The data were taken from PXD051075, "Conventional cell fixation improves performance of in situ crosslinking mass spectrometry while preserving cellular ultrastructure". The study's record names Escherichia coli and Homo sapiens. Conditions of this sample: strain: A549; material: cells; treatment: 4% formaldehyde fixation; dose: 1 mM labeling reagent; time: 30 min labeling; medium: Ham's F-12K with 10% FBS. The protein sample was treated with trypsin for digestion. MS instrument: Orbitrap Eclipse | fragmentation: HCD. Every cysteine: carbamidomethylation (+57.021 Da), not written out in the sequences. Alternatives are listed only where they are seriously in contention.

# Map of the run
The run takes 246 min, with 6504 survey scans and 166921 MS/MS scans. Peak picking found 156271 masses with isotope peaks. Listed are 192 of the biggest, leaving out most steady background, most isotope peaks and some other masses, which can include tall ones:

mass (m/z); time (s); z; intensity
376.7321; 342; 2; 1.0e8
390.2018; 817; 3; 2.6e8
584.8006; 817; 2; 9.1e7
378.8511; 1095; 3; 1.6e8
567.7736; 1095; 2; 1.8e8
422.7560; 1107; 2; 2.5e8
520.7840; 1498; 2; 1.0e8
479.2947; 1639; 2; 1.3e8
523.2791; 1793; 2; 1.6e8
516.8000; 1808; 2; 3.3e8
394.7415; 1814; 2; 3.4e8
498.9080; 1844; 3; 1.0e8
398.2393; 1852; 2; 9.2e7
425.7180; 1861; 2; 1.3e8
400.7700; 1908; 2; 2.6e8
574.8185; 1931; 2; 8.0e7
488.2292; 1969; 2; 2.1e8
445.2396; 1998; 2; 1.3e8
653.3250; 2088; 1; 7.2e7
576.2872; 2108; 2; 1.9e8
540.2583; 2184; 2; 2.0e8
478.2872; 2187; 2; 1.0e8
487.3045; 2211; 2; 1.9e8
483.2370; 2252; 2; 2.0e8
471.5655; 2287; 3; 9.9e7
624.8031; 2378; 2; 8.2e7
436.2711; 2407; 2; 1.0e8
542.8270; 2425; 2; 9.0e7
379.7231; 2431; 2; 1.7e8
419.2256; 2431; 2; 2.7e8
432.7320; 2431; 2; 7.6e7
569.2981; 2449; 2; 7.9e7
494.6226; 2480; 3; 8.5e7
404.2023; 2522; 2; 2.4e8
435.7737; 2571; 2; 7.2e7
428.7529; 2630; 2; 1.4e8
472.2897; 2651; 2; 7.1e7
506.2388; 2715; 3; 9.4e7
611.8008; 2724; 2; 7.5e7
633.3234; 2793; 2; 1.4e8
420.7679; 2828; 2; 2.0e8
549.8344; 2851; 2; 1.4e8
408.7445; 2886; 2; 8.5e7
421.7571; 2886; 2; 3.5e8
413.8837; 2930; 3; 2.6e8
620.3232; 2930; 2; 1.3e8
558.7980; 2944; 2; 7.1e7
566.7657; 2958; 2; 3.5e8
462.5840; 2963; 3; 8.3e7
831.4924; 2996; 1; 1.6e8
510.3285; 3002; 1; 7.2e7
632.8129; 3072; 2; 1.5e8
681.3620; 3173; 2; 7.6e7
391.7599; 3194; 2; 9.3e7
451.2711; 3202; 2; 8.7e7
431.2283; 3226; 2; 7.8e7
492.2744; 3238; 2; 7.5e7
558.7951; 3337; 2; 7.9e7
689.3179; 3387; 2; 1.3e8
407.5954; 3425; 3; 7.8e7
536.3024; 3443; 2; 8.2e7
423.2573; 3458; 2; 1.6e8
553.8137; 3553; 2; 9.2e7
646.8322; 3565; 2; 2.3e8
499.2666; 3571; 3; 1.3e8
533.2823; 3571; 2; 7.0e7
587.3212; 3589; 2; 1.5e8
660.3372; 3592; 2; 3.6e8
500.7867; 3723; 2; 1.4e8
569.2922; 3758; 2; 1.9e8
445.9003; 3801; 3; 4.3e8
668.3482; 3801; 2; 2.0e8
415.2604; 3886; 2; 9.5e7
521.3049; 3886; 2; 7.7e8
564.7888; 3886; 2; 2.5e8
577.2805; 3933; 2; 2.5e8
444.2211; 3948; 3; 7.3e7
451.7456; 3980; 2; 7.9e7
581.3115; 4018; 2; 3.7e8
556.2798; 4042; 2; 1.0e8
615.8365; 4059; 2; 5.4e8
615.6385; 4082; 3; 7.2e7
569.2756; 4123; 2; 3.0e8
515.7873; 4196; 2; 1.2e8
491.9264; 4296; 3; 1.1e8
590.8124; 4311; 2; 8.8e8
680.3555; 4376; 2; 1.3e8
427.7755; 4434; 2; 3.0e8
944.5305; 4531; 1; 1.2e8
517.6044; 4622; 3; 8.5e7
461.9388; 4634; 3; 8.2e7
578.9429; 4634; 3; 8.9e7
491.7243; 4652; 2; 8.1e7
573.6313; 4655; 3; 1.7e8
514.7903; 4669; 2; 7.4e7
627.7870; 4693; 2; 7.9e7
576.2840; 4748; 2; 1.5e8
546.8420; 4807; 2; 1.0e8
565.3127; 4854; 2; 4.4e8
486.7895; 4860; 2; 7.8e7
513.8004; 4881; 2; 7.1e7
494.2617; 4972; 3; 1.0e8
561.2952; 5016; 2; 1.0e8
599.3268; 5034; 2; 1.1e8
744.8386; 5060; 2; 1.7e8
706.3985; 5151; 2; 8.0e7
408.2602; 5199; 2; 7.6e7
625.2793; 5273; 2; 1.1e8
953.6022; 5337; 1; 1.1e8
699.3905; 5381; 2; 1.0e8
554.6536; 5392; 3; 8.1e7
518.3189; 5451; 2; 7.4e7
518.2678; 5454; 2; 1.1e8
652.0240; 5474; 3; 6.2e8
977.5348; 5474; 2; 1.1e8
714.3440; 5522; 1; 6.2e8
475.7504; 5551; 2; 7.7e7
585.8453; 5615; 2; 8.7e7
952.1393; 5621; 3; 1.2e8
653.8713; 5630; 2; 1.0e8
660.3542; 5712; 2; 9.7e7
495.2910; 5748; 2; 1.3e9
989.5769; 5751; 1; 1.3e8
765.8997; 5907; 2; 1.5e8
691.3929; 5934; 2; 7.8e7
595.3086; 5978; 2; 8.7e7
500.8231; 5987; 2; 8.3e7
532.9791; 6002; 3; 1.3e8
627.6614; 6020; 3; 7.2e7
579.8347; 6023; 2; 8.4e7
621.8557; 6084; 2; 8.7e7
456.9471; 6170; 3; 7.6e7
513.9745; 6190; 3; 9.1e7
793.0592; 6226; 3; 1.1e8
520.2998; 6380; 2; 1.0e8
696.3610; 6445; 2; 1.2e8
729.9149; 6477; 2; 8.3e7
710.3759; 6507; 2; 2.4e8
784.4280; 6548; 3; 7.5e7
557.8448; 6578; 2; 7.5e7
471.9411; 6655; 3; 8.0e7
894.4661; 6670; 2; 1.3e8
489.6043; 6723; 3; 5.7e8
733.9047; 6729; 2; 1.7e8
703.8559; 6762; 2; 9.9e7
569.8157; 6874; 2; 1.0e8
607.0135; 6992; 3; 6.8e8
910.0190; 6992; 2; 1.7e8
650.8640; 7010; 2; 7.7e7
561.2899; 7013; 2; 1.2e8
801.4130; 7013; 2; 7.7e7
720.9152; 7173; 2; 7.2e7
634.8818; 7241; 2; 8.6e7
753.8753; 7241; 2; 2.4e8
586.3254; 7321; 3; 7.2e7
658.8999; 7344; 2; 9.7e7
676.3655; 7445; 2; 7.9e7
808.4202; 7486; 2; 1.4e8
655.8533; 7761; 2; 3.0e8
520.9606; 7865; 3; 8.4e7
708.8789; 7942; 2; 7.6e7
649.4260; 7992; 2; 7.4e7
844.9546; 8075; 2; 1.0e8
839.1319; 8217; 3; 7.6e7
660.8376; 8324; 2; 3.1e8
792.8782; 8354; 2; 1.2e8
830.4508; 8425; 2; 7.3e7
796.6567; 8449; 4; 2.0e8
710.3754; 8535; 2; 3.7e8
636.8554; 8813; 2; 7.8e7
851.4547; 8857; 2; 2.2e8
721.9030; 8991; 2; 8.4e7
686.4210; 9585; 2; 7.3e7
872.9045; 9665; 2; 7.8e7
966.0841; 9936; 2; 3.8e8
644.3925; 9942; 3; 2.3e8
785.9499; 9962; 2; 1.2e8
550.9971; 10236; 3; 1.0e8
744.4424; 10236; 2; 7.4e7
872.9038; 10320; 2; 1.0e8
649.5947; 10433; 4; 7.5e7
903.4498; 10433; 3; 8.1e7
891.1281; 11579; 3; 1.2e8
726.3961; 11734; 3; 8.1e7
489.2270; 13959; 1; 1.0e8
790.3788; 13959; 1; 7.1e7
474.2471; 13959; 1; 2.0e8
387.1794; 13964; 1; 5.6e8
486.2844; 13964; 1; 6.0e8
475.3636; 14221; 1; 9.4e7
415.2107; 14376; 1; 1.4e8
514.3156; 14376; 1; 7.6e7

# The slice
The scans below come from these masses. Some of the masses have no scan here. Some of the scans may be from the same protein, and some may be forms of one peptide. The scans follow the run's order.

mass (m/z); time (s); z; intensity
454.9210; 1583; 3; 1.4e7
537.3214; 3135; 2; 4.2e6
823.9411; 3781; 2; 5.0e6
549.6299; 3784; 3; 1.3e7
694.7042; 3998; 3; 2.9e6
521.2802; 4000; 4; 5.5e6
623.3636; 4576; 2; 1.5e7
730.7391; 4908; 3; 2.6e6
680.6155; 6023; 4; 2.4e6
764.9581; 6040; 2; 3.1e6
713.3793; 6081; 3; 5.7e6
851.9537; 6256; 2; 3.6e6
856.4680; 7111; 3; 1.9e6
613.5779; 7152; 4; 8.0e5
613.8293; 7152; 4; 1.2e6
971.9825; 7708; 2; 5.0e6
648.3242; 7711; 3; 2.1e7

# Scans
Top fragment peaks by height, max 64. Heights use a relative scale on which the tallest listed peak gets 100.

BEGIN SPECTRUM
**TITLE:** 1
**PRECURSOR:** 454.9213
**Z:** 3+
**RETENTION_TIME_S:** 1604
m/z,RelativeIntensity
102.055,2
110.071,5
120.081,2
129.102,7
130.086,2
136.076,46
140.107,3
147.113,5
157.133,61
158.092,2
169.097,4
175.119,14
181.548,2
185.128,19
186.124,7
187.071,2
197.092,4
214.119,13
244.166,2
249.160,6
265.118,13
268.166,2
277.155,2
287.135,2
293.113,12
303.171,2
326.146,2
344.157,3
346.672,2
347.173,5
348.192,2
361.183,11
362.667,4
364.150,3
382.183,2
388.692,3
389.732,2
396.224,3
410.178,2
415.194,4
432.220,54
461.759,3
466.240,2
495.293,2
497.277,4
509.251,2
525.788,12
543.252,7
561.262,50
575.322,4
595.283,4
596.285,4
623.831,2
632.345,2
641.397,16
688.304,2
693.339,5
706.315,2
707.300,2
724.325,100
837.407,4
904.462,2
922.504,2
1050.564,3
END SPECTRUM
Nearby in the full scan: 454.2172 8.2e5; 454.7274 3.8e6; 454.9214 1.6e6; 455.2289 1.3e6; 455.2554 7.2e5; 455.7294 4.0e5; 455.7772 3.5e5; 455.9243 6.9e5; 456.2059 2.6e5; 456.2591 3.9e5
Labelled peaks: [(641.397, "y5"), (214.119, "b2"), (525.788, "y10^2+"), (129.102, "y1-H2O"), (186.124, "a2"), (110.071, "imm. H"), (147.113, "y1"), (575.322, "y11^2+"), (197.092, "b2-NH3"), (497.277, "y9^2+"), (1050.564, "y10"), (461.759, "y8^2+"), (130.086, "y1-NH3"), (623.831, "y12-NH3^2+"), (389.732, "y6^2+"), (922.504, "y8"), (632.345, "y12^2+")]
Sequence: VNVGAGSHPNK[+56.0262]VK (0.40)

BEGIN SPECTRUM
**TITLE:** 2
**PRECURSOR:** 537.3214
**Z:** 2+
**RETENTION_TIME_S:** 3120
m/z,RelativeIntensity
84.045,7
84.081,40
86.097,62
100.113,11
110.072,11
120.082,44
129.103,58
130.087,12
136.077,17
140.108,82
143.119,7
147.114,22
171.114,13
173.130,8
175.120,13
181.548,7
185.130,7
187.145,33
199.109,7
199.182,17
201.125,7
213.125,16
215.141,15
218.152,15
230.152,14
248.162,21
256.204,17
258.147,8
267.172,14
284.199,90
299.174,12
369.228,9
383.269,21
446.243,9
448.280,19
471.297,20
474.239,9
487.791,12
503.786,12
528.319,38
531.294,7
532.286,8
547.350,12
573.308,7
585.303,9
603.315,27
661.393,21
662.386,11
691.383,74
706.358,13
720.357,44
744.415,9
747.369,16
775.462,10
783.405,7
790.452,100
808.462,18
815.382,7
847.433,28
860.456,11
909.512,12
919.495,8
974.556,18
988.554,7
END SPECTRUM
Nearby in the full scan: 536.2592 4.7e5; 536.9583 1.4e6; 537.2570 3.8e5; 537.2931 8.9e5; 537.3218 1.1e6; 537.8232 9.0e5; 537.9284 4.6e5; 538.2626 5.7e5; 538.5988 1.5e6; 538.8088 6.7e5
Labelled peaks: [(790.452, "y8"), (284.199, "b2"), (691.383, "y7"), (129.103, "y1-H2O"), (84.081, "imm. K-NH3"), (528.319, "y6"), (147.114, "y1"), (383.269, "b3"), (471.297, "y5"), (136.077, "imm. Y"), (256.204, "a2"), (218.152, "y2"), (267.172, "b2-NH3"), (487.791, "y9^2+"), (130.087, "y1-NH3"), (201.125, "y2-NH3")]
Sequence: VK[+56.0262]VYGPGVAK (0.90)

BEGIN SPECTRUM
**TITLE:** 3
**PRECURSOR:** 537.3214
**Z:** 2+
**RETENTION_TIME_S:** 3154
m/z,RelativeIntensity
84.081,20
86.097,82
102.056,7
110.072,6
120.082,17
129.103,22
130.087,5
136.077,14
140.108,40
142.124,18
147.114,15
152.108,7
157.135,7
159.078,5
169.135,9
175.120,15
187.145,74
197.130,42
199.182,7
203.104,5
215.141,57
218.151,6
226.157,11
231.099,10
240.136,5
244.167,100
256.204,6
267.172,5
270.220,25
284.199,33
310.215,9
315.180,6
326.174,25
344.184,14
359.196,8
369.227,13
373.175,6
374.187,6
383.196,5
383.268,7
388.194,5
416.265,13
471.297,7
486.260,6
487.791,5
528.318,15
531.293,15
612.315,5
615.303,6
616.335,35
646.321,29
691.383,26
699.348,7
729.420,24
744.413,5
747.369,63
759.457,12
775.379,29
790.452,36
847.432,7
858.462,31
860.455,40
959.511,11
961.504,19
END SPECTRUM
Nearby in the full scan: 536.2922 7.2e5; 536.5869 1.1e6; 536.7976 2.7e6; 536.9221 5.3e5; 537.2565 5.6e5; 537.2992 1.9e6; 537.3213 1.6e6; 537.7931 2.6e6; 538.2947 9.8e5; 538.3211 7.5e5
Labelled peaks: [(790.452, "y8"), (284.199, "b2"), (691.383, "y7"), (129.103, "y1-H2O"), (84.081, "imm. K-NH3"), (528.318, "y6"), (147.114, "y1"), (136.077, "imm. Y"), (471.297, "y5"), (383.268, "b3"), (256.204, "a2"), (218.151, "y2"), (267.172, "b2-NH3"), (487.791, "y9^2+"), (130.087, "y1-NH3")]
Sequence: VK[+56.0262]VYGPGVAK (0.40)

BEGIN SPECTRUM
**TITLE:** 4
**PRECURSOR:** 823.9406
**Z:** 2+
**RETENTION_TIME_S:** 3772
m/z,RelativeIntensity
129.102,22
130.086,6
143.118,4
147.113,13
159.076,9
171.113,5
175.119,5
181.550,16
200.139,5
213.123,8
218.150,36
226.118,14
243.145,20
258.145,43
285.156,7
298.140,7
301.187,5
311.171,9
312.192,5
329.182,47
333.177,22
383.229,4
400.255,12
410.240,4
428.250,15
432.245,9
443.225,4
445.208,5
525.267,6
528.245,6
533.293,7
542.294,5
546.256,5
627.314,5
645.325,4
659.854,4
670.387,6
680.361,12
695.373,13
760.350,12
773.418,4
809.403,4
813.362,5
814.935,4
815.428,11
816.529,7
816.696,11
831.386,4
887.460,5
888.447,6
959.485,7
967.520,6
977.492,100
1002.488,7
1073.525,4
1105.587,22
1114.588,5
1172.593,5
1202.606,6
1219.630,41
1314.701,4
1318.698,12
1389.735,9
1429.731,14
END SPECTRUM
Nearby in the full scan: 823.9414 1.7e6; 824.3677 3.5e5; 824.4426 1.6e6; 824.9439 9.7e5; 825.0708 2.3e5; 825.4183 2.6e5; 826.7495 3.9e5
Labelled peaks: [(977.492, "y9"), (329.182, "b4"), (258.145, "b3"), (1219.630, "y11"), (218.150, "y2"), (1105.587, "y10"), (129.102, "y1-H2O"), (333.177, "y3"), (243.145, "NK internal"), (428.250, "b5"), (1429.731, "b14"), (695.373, "y13^2+"), (147.113, "y1"), (680.361, "y6"), (400.255, "a5"), (1318.698, "y12"), (815.428, "parent-NH3^2+"), (159.076, "b2"), (1389.735, "y13"), (432.245, "y4"), (311.171, "b4-H2O"), (533.293, "y5"), (298.140, "PAE internal"), (285.156, "AVN internal"), (959.485, "y9-H2O"), (670.387, "b7"), (1202.606, "y11-NH3"), (130.086, "y1-NH3"), (525.267, "b6-NH3"), (967.520, "b10"), (445.208, "PAEF internal"), (301.187, "a4"), (1114.588, "b11"), (171.113, "VA internal"), (542.294, "b6"), (546.256, "PAEFT internal"), (200.139, "y2-H2O"), (1314.701, "b13"), (773.418, "y15^2+"), (143.118, "VA-CO internal"), (659.854, "y12^2+"), (410.240, "b5-H2O"), (814.935, "parent-H2O^2+"), (645.325, "PAEFTV internal"), (809.403, "y7")]
Sequence: TGVAVNKPAEFTVDAK (0.99)

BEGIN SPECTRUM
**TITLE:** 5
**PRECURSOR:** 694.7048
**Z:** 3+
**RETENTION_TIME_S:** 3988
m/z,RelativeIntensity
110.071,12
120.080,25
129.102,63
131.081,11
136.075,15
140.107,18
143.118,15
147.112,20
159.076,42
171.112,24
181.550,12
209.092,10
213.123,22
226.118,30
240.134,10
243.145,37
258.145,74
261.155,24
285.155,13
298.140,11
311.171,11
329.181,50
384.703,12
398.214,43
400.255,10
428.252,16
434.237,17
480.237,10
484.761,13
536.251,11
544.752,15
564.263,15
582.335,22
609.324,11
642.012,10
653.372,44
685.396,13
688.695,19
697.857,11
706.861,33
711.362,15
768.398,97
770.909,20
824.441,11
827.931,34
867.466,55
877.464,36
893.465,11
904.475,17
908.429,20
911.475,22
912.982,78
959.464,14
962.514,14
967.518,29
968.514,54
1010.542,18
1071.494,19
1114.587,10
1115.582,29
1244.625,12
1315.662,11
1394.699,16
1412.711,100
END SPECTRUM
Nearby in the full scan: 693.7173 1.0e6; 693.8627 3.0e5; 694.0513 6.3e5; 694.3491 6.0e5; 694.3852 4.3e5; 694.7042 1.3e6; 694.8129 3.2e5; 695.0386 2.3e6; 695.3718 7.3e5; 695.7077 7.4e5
Relative to scan 4, this peptide measures about 435.23 Da heavier. Shared peaks include that scan's b2, b3, b4, b5, b10, b11 and y1. Shifted by that mass: scan 4's y2 to 653.372 (y6 here), y3 to 768.398 (y7 here), y4 to 867.466 (y8 here), y5 to 968.514 (y9 here), y6 to 1115.582 (y10 here).
Labelled peaks: [(1412.711, "y13"), (768.398, "y7"), (912.982, "y17^2+"), (258.145, "b3"), (129.102, "y1-H2O"), (867.466, "y8"), (968.514, "y9"), (329.181, "b4"), (653.372, "y6"), (398.214, "y4"), (159.076, "b2"), (243.145, "y3-H2O"), (877.464, "y16^2+"), (827.931, "y15^2+"), (706.861, "y13^2+"), (1115.582, "y10"), (967.518, "b10"), (120.080, "imm. F"), (171.112, "VA internal"), (261.155, "y3"), (911.475, "b17^2+"), (582.335, "y5"), (770.909, "y14^2+"), (147.112, "y1"), (688.695, "parent-H2O^3+"), (434.237, "y8^2+"), (904.475, "y17-NH3^2+"), (428.252, "b5"), (1394.699, "y13-H2O"), (143.118, "VA-CO internal"), (962.514, "y18^2+"), (484.761, "y9^2+"), (285.155, "AVN internal"), (110.071, "imm. H"), (384.703, "y7^2+"), (1244.625, "y11"), (311.171, "b4-H2O"), (1315.662, "y12"), (697.857, "y13-H2O^2+"), (298.140, "PAE internal"), (131.081, "y3^2+"), (1114.587, "b11"), (642.012, "y18^3+"), (400.255, "a5"), (240.134, "b3-H2O")]
Sequence: TGVAVNKPAEFTVDAK[+56.0262]HGGK (0.90)

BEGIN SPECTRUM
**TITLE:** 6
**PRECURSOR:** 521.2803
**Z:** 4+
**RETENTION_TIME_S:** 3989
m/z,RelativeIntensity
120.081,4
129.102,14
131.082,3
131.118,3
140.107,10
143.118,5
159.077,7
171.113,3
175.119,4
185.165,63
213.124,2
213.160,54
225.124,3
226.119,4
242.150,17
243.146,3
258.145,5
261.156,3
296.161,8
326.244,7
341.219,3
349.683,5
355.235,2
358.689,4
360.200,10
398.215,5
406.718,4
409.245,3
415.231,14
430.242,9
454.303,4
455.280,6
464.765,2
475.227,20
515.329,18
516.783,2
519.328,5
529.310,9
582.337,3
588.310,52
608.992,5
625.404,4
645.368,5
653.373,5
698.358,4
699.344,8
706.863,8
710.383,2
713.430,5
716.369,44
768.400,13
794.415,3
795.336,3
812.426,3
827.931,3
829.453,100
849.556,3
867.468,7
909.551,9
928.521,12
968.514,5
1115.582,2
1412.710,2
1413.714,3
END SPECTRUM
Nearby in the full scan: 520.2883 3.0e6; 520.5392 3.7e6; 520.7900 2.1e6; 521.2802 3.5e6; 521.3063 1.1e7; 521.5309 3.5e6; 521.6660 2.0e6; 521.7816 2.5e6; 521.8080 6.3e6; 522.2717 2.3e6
Labelled peaks: [(129.102, "y1-H2O"), (768.400, "y7"), (706.863, "y13^2+"), (867.468, "y8"), (159.077, "b2"), (258.145, "b3"), (398.215, "y4"), (968.514, "y9"), (653.373, "y6"), (608.992, "y17^3+"), (120.081, "imm. F"), (243.146, "y3-H2O"), (261.156, "y3"), (131.082, "y3^2+"), (827.931, "y15^2+"), (1413.714, "y13 13C"), (582.337, "y5"), (1412.710, "y13"), (516.783, "parent-H2O^4+"), (1115.582, "y10")]
Sequence: TGVAVNKPAEFTVDAK[+56.0262]HGGK (0.40)

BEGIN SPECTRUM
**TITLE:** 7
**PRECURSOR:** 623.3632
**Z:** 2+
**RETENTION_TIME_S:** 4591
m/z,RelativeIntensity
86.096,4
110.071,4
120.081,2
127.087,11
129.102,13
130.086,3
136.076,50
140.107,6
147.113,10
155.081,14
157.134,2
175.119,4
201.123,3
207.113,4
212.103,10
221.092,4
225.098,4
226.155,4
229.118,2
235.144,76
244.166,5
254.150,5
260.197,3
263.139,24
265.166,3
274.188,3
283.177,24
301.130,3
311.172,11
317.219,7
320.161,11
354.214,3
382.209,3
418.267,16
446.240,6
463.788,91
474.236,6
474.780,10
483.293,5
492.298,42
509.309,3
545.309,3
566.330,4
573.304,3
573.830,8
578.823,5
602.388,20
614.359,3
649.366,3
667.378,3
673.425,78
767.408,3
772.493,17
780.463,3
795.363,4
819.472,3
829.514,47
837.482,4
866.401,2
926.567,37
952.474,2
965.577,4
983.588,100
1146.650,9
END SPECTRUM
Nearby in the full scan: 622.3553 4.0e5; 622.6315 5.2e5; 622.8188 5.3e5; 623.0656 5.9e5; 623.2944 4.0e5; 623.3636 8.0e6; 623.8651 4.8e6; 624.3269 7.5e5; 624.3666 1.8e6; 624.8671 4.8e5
Labelled peaks: [(983.588, "y10"), (463.788, "y9^2+"), (673.425, "y6"), (235.144, "a2"), (136.076, "imm. Y"), (829.514, "y8"), (492.298, "y10^2+"), (926.567, "y9"), (263.139, "b2"), (602.388, "y5"), (772.493, "y7"), (418.267, "y4"), (155.081, "GP internal"), (129.102, "y1-H2O"), (320.161, "b3"), (127.087, "GP-CO internal"), (311.172, "GPGV internal"), (147.113, "y1"), (212.103, "GPG internal"), (1146.650, "y11"), (573.830, "y11^2+"), (317.219, "y3"), (446.240, "a5"), (474.236, "b5"), (254.150, "PGV internal"), (483.293, "y10-H2O^2+"), (86.096, "imm. L/I"), (965.577, "y10-H2O"), (221.092, "YG internal"), (509.309, "PGVAK[+56.0262] internal"), (130.086, "y1-NH3"), (545.309, "a6"), (614.359, "parent-H2O^2+"), (573.304, "b6"), (260.197, "y2")]
Sequence: VYGPGVAK[+56.0262]TGLK (0.90)

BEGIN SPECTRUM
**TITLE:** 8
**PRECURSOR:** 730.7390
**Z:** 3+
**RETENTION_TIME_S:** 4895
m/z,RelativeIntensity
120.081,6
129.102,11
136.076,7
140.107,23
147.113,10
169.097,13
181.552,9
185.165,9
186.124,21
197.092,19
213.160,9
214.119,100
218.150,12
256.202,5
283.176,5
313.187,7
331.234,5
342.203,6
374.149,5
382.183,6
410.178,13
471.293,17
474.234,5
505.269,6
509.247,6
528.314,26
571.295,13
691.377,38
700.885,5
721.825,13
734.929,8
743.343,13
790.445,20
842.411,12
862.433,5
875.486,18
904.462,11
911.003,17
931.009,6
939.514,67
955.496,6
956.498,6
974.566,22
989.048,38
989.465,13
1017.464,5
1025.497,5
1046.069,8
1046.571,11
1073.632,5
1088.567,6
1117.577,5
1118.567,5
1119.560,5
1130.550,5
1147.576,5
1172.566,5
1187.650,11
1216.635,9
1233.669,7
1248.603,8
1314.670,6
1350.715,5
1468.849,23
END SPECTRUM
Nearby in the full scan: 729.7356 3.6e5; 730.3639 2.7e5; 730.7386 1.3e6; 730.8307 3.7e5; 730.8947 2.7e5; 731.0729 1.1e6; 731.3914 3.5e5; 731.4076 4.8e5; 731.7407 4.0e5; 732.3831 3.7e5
Against scan 2, the neutral mass is about 1116.57 Da heavier. Recurring here: that scan's y1, y2, y5, y6, y7 and y8. Moved by the same mass, divided by the ion's charge: that scan's y9^2+ to 1046.069 (y20^2+ here).
Labelled peaks: [(214.119, "b2"), (939.514, "y18^2+"), (989.048, "y19^2+"), (691.377, "y7"), (528.314, "y6"), (1468.849, "y13"), (974.566, "y9"), (186.124, "a2"), (790.445, "y8"), (197.092, "b2-NH3"), (875.486, "y16^2+"), (911.003, "y17^2+"), (471.293, "y5"), (218.150, "y2"), (1046.571, "y20^2+ 13C"), (129.102, "y1-H2O"), (147.113, "y1"), (1216.635, "b12"), (734.929, "y13^2+"), (1046.069, "y20^2+"), (313.187, "b3"), (136.076, "imm. Y"), (931.009, "y18-NH3^2+"), (1117.577, "b11"), (1073.632, "y10"), (700.885, "b13^2+")]
Sequence: VNVGAGSHPNK[+56.0262]VK[+56.0262]VYGPGVAK (0.75)

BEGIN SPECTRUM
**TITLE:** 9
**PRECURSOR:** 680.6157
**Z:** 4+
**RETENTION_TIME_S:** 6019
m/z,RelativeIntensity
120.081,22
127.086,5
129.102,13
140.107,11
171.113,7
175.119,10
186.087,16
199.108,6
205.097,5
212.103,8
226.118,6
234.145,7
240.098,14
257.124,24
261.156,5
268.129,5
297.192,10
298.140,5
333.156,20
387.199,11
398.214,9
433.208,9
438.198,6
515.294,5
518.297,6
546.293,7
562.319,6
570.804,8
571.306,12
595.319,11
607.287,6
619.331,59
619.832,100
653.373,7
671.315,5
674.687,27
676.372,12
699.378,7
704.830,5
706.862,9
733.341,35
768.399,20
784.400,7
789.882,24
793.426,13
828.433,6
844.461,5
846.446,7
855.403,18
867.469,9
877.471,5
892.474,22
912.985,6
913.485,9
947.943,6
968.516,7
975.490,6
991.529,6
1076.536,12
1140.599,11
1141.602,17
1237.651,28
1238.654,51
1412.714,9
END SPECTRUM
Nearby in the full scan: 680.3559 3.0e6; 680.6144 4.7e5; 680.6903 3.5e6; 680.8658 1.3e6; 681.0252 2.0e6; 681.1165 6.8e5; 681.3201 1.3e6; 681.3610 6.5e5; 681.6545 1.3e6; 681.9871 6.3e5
Labelled peaks: [(120.081, "imm. F"), (768.399, "y7"), (129.102, "y1-H2O"), (913.485, "y17^2+ 13C"), (867.469, "y8"), (1412.714, "y13"), (398.214, "y4"), (706.862, "y13^2+"), (212.103, "b3"), (968.516, "y9"), (653.373, "y6"), (912.985, "y17^2+"), (877.471, "y16^2+"), (261.156, "y3"), (127.086, "a2")]
Sequence: GPGLEK[+56.0262]TGVAVNKPAEFTVDAK[+56.0262]HGGK (0.40)

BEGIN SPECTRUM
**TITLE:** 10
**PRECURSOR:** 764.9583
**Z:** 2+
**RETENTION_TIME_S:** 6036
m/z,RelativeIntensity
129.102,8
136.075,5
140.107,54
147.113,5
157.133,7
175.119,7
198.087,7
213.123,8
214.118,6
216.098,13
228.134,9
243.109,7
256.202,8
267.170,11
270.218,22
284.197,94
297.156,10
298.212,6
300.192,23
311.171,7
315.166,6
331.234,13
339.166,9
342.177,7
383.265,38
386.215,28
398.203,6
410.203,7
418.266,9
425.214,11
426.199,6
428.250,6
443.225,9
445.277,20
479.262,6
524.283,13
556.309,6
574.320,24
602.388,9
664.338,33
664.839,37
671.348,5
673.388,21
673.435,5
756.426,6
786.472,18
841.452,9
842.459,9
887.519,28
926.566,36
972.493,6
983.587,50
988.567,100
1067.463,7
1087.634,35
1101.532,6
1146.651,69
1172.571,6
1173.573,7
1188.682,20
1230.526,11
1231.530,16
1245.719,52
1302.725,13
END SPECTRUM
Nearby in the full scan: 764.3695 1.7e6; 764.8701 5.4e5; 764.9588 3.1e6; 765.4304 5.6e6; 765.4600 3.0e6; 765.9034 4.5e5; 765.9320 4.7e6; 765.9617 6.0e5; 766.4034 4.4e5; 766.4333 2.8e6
Relative to scan 7, the neutral mass is about 283.19 Da heavier. Shared peaks include that scan's y1, y4, y5, y9, y10 and y11.
Labelled peaks: [(284.197, "b2"), (1146.651, "y11"), (1245.719, "y12"), (983.587, "y10"), (383.265, "b3"), (926.566, "y9"), (300.192, "y3-NH3"), (267.170, "b2-NH3"), (602.388, "y5"), (228.134, "GVA internal"), (418.266, "y4"), (256.202, "a2"), (129.102, "y1-H2O"), (311.171, "GPGV internal"), (147.113, "y1"), (136.075, "imm. Y")]
Sequence: VK[+56.0262]VYGPGVAK[+56.0262]TGLK (0.90)

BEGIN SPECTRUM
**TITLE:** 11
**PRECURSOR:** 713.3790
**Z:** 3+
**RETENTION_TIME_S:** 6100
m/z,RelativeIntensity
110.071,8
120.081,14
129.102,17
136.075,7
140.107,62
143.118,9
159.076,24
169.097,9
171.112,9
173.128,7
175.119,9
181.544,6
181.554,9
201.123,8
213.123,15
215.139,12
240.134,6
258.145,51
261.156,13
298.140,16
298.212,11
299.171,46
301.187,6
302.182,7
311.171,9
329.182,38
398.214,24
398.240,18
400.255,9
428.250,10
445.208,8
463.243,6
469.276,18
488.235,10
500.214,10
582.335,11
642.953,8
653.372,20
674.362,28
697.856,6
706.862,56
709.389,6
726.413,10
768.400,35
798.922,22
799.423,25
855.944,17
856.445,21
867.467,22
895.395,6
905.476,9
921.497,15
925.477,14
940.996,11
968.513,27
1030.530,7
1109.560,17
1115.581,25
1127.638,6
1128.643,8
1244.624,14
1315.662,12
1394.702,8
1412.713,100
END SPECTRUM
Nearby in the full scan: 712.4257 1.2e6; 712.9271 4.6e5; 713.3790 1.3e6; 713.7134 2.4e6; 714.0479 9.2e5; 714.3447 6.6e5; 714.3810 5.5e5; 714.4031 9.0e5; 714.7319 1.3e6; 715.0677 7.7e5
Relative to scan 5, this peptide measures about 56.02 Da heavier. Shared peaks include scan 5's y7, y8, y9, y10, y11, y12, y13 and y13^2+. Moved by the same mass, divided by the ion's charge: scan 5's y14^2+ to 798.922, y15^2+ to 855.944, y16^2+ to 905.476, y17^2+ to 940.996.
Labelled peaks: [(1412.713, "y13"), (706.862, "y13^2+"), (258.145, "b3"), (299.171, "NK[+56.0262] internal"), (329.182, "b4"), (768.400, "y7"), (968.513, "y9"), (1115.581, "y10"), (799.423, "y14^2+ 13C"), (398.214, "y4"), (159.076, "b2"), (798.922, "y14^2+"), (867.467, "y8"), (856.445, "y15^2+ 13C"), (653.372, "y6"), (398.240, "VNK[+56.0262] internal"), (469.276, "AVNK[+56.0262] internal"), (855.944, "y15^2+"), (129.102, "y1-H2O"), (298.140, "PAE internal"), (1244.624, "y11"), (120.081, "imm. F"), (261.156, "y3"), (1315.662, "y12"), (940.996, "y17^2+"), (582.335, "y5"), (726.413, "b7"), (428.250, "b5"), (169.097, "PA internal"), (311.171, "b4-H2O"), (905.476, "y16^2+"), (143.118, "VA-CO internal"), (400.255, "a5"), (171.112, "VA internal"), (445.208, "PAEF internal"), (1394.702, "y13-H2O"), (201.123, "TV internal"), (110.071, "imm. H"), (173.128, "TV-CO internal"), (301.187, "a4"), (697.856, "y13-H2O^2+"), (240.134, "b3-H2O"), (709.389, "b7-NH3")]
Sequence: TGVAVNK[+56.0262]PAEFTVDAK[+56.0262]HGGK (0.90)

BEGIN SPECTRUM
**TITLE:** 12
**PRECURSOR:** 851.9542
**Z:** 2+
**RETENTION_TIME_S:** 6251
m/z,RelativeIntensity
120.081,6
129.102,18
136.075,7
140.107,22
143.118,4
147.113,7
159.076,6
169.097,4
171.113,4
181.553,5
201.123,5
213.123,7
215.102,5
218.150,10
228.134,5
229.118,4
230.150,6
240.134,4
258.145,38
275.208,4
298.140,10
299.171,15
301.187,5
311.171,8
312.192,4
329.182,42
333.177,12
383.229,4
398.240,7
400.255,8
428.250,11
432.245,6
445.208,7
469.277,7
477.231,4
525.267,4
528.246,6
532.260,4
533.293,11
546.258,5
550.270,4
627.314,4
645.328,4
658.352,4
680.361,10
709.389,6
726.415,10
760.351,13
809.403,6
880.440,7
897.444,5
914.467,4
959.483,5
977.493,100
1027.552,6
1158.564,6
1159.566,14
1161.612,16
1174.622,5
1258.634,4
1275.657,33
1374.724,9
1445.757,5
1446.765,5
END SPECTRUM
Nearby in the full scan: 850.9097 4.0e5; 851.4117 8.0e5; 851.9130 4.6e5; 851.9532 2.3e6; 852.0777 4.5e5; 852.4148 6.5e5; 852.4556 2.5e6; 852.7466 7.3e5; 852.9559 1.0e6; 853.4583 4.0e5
Against scan 4, this peptide measures about 56.03 Da heavier. Recurring here: scan 4's y1, y2, y3, y4, y5, y6, y7 and y9. Moved by the same mass: that scan's b7 to 726.415, y10 to 1161.612, y11 to 1275.657, y12 to 1374.724, y13 to 1445.757.
Labelled peaks: [(977.493, "y9"), (329.182, "b4"), (258.145, "b3"), (1275.657, "y11"), (129.102, "y1-H2O"), (1161.612, "y10"), (299.171, "NK[+56.0262] internal"), (333.177, "y3"), (428.250, "b5"), (533.293, "y5"), (680.361, "y6"), (218.150, "y2"), (298.140, "PAE internal"), (726.415, "b7"), (1374.724, "y12"), (311.171, "b4-H2O"), (400.255, "a5"), (147.113, "y1"), (469.277, "AVNK[+56.0262] internal"), (445.208, "PAEF internal"), (398.240, "VNK[+56.0262] internal"), (880.440, "y8"), (809.403, "y7"), (230.150, "a3"), (159.076, "b2"), (709.389, "b7-NH3"), (432.245, "y4"), (120.081, "imm. F"), (301.187, "a4"), (1446.765, "y13 13C"), (1445.757, "y13"), (546.258, "PAEFT internal"), (959.483, "y9-H2O"), (215.102, "VD internal"), (201.123, "y2-NH3"), (228.134, "GVA internal"), (1258.634, "y11-NH3"), (525.267, "b6-NH3"), (645.328, "PAEFTV internal"), (171.113, "VA internal"), (240.134, "b3-H2O"), (143.118, "VA-CO internal"), (169.097, "PA internal"), (477.231, "EFTV internal")]
Sequence: TGVAVNK[+56.0262]PAEFTVDAK (0.90)

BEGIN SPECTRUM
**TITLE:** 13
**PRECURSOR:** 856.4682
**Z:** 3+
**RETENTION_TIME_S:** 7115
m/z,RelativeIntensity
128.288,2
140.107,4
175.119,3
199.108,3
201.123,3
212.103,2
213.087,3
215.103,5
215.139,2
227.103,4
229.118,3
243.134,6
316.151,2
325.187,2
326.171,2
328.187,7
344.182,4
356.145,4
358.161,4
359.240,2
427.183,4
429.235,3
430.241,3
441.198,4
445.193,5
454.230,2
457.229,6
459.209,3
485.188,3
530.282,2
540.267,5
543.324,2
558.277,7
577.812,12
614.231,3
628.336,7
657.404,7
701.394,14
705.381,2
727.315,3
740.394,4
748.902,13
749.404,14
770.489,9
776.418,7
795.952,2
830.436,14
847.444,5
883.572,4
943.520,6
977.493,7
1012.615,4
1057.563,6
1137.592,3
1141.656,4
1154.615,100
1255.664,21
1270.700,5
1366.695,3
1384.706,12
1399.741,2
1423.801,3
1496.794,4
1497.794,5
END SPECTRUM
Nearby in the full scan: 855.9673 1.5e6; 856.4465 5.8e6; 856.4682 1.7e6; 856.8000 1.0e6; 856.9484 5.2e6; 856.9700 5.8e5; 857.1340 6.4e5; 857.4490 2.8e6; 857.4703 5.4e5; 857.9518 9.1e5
Labelled peaks: [(977.493, "y9"), (201.123, "y2-NH3"), (316.151, "y3-NH3"), (795.952, "b15^2+")]
Sequence: ARGPGLEK[+56.0262]TGVAVNK[+56.0262]PAEFTVDAK (0.20); alternatively ARGPGLEK[+56.0262]TGVAVNKPAEFTVDAK[+56.0262] (0.10); alternatively ARGPGLEKTGVAVNK[+56.0262]PAEFTVDAK[+56.0262] (0.05)

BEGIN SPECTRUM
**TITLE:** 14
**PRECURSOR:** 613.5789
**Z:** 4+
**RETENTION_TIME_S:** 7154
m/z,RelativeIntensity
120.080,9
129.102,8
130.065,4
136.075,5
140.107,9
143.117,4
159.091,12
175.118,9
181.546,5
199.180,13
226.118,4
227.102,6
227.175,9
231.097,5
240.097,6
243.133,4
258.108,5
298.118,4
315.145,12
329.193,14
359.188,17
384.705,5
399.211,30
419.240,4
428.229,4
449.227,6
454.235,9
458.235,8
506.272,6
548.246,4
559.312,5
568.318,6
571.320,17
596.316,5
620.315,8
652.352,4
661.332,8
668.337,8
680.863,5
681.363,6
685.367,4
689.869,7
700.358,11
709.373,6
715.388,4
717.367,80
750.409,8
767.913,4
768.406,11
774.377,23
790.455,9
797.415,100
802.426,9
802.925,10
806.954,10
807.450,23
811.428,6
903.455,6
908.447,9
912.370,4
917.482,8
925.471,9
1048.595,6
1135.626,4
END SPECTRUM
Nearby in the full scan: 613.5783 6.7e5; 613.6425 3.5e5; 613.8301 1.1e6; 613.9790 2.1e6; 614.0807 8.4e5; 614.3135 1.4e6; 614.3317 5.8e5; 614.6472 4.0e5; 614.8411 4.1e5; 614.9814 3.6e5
Labelled peaks: [(717.367, "y6"), (359.188, "y6^2+"), (159.091, "imm. W"), (802.925, "b15-H2O^2+ 13C"), (802.426, "b15-H2O^2+"), (175.118, "y1"), (120.080, "imm. F"), (620.315, "y5"), (917.482, "y8"), (689.869, "b12^2+"), (568.318, "b10^2+"), (1048.595, "b9"), (709.373, "b13-H2O^2+"), (903.455, "y17^2+"), (681.363, "b12-H2O^2+ 13C"), (506.272, "y4"), (811.428, "b15^2+"), (680.863, "b12-H2O^2+"), (559.312, "b10-H2O^2+"), (652.352, "b11-H2O^2+"), (767.913, "b14^2+"), (1135.626, "b10"), (419.240, "y3")]
Sequence: KPVK[+56.0262]HTAMVSWGGVSIPNSPFR (0.50); alternatively K[+56.0262]PVKHTAMVSWGGVSIPNSPFR (0.25)

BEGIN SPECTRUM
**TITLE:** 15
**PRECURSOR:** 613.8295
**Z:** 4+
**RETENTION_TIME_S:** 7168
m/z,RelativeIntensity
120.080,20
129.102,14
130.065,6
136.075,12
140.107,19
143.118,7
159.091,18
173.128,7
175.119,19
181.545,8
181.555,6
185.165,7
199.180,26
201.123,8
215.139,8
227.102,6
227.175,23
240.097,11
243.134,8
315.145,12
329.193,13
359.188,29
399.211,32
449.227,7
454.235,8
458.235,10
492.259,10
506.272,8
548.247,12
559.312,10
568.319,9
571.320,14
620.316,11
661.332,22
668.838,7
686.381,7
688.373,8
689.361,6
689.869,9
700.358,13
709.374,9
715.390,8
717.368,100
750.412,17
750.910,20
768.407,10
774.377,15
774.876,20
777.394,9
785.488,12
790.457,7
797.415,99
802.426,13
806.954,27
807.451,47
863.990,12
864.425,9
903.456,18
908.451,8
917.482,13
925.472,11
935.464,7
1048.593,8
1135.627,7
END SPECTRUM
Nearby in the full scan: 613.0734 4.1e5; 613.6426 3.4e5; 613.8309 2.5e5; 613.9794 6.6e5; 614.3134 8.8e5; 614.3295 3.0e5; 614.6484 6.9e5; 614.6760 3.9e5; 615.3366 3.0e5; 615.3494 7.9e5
Labelled peaks: [(717.368, "y6"), (359.188, "y6^2+"), (120.080, "imm. F"), (175.119, "y1"), (159.091, "imm. W"), (903.456, "y17^2+"), (802.426, "b15-H2O^2+"), (917.482, "y8"), (620.316, "y5"), (559.312, "b10-H2O^2+"), (568.319, "b10^2+"), (709.374, "b13-H2O^2+"), (689.869, "b12^2+"), (506.272, "y4"), (1048.593, "b9"), (1135.627, "b10")]
Sequence: KPVK[+56.0262]HTAMVSWGGVSIPNSPFR at M+1 (0.35); alternatively K[+56.0262]PVKHTAMVSWGGVSIPNSPFR at M+1 (0.05)

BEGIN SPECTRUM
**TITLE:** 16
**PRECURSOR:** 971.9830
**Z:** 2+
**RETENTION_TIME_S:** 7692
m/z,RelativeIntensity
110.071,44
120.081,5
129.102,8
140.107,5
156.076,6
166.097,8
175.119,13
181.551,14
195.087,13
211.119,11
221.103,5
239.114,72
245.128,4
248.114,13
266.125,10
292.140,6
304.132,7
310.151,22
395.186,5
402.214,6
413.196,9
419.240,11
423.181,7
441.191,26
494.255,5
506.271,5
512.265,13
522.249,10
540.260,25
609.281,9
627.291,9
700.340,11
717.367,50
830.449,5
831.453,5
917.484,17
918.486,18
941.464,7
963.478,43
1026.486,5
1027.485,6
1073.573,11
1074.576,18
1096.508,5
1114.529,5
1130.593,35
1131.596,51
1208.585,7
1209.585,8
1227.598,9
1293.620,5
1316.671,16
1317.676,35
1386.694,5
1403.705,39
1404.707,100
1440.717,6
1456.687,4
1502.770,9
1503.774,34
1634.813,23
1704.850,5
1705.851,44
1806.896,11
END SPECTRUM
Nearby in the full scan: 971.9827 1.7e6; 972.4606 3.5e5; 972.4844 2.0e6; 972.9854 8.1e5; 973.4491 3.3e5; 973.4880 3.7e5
Labelled peaks: [(239.114, "b2"), (717.367, "y6"), (110.071, "imm. H"), (963.478, "parent-NH3^2+"), (1403.705, "y13"), (1130.593, "y11"), (441.191, "b4"), (540.260, "b5"), (310.151, "b3"), (918.486, "y8 13C"), (917.484, "y8"), (1316.671, "y12"), (175.119, "y1"), (512.265, "a5"), (700.340, "y6-NH3"), (419.240, "y3"), (1073.573, "y10"), (211.119, "a2"), (522.249, "b5-H2O"), (627.291, "b6"), (1502.770, "y14"), (413.196, "a4"), (609.281, "b6-H2O"), (1209.585, "b12-H2O 13C"), (423.181, "b4-H2O"), (1208.585, "b12-H2O"), (304.132, "TAM internal"), (402.214, "y3-NH3"), (1027.485, "b10 13C"), (292.140, "b3-H2O"), (831.453, "y7 13C"), (506.271, "y4"), (1704.850, "y16"), (221.103, "b2-H2O"), (830.449, "y7"), (1026.486, "b10"), (120.081, "imm. F"), (245.128, "PF internal")]
Sequence: HTAMVSWGGVSIPNSPFR (0.99)

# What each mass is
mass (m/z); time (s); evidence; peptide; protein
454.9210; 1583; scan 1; VNVGAGSHPNK[+56.0262]VK (only a guess); FLNA, if the peptide is right
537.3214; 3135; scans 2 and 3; VK[+56.0262]VYGPGVAK; FLNA
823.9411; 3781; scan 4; TGVAVNKPAEFTVDAK; FLNA
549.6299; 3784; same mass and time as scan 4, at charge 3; TGVAVNKPAEFTVDAK; FLNA
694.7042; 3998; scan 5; TGVAVNKPAEFTVDAK[+56.0262]HGGK; FLNA
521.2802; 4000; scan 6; TGVAVNKPAEFTVDAK[+56.0262]HGGK (only a guess); FLNA, if the peptide is right
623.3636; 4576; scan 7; VYGPGVAK[+56.0262]TGLK; FLNA
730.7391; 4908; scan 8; VNVGAGSHPNK[+56.0262]VK[+56.0262]VYGPGVAK (uncertain); FLNA, if the peptide is right
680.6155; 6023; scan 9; GPGLEK[+56.0262]TGVAVNKPAEFTVDAK[+56.0262]HGGK (only a guess); FLNA, if the peptide is right
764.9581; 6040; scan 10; VK[+56.0262]VYGPGVAK[+56.0262]TGLK; FLNA
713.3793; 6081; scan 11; TGVAVNK[+56.0262]PAEFTVDAK[+56.0262]HGGK; FLNA
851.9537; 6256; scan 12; TGVAVNK[+56.0262]PAEFTVDAK; FLNA
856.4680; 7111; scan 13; ARGPGLEK[+56.0262]TGVAVNK[+56.0262]PAEFTVDAK (only a guess); FLNA, if the peptide is right
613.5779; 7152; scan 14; KPVK[+56.0262]HTAMVSWGGVSIPNSPFR (uncertain); FLNA, if the peptide is right
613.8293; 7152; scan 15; KPVK[+56.0262]HTAMVSWGGVSIPNSPFR at M+1 (only a guess); FLNA, if the peptide is right
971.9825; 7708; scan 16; HTAMVSWGGVSIPNSPFR; FLNA
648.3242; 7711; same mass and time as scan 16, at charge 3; HTAMVSWGGVSIPNSPFR; FLNA

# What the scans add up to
- Scans 2, 4, 5, 7, 10, 11, 12 and 16: 6 peptides of Filamin-A (FLNA, P21333). These scans cover residues 685-704, 743-760 and 772-785 of its 2647 residues. Scans 1, 3, 6, 8, 9, 13, 14 and 15 may belong here too.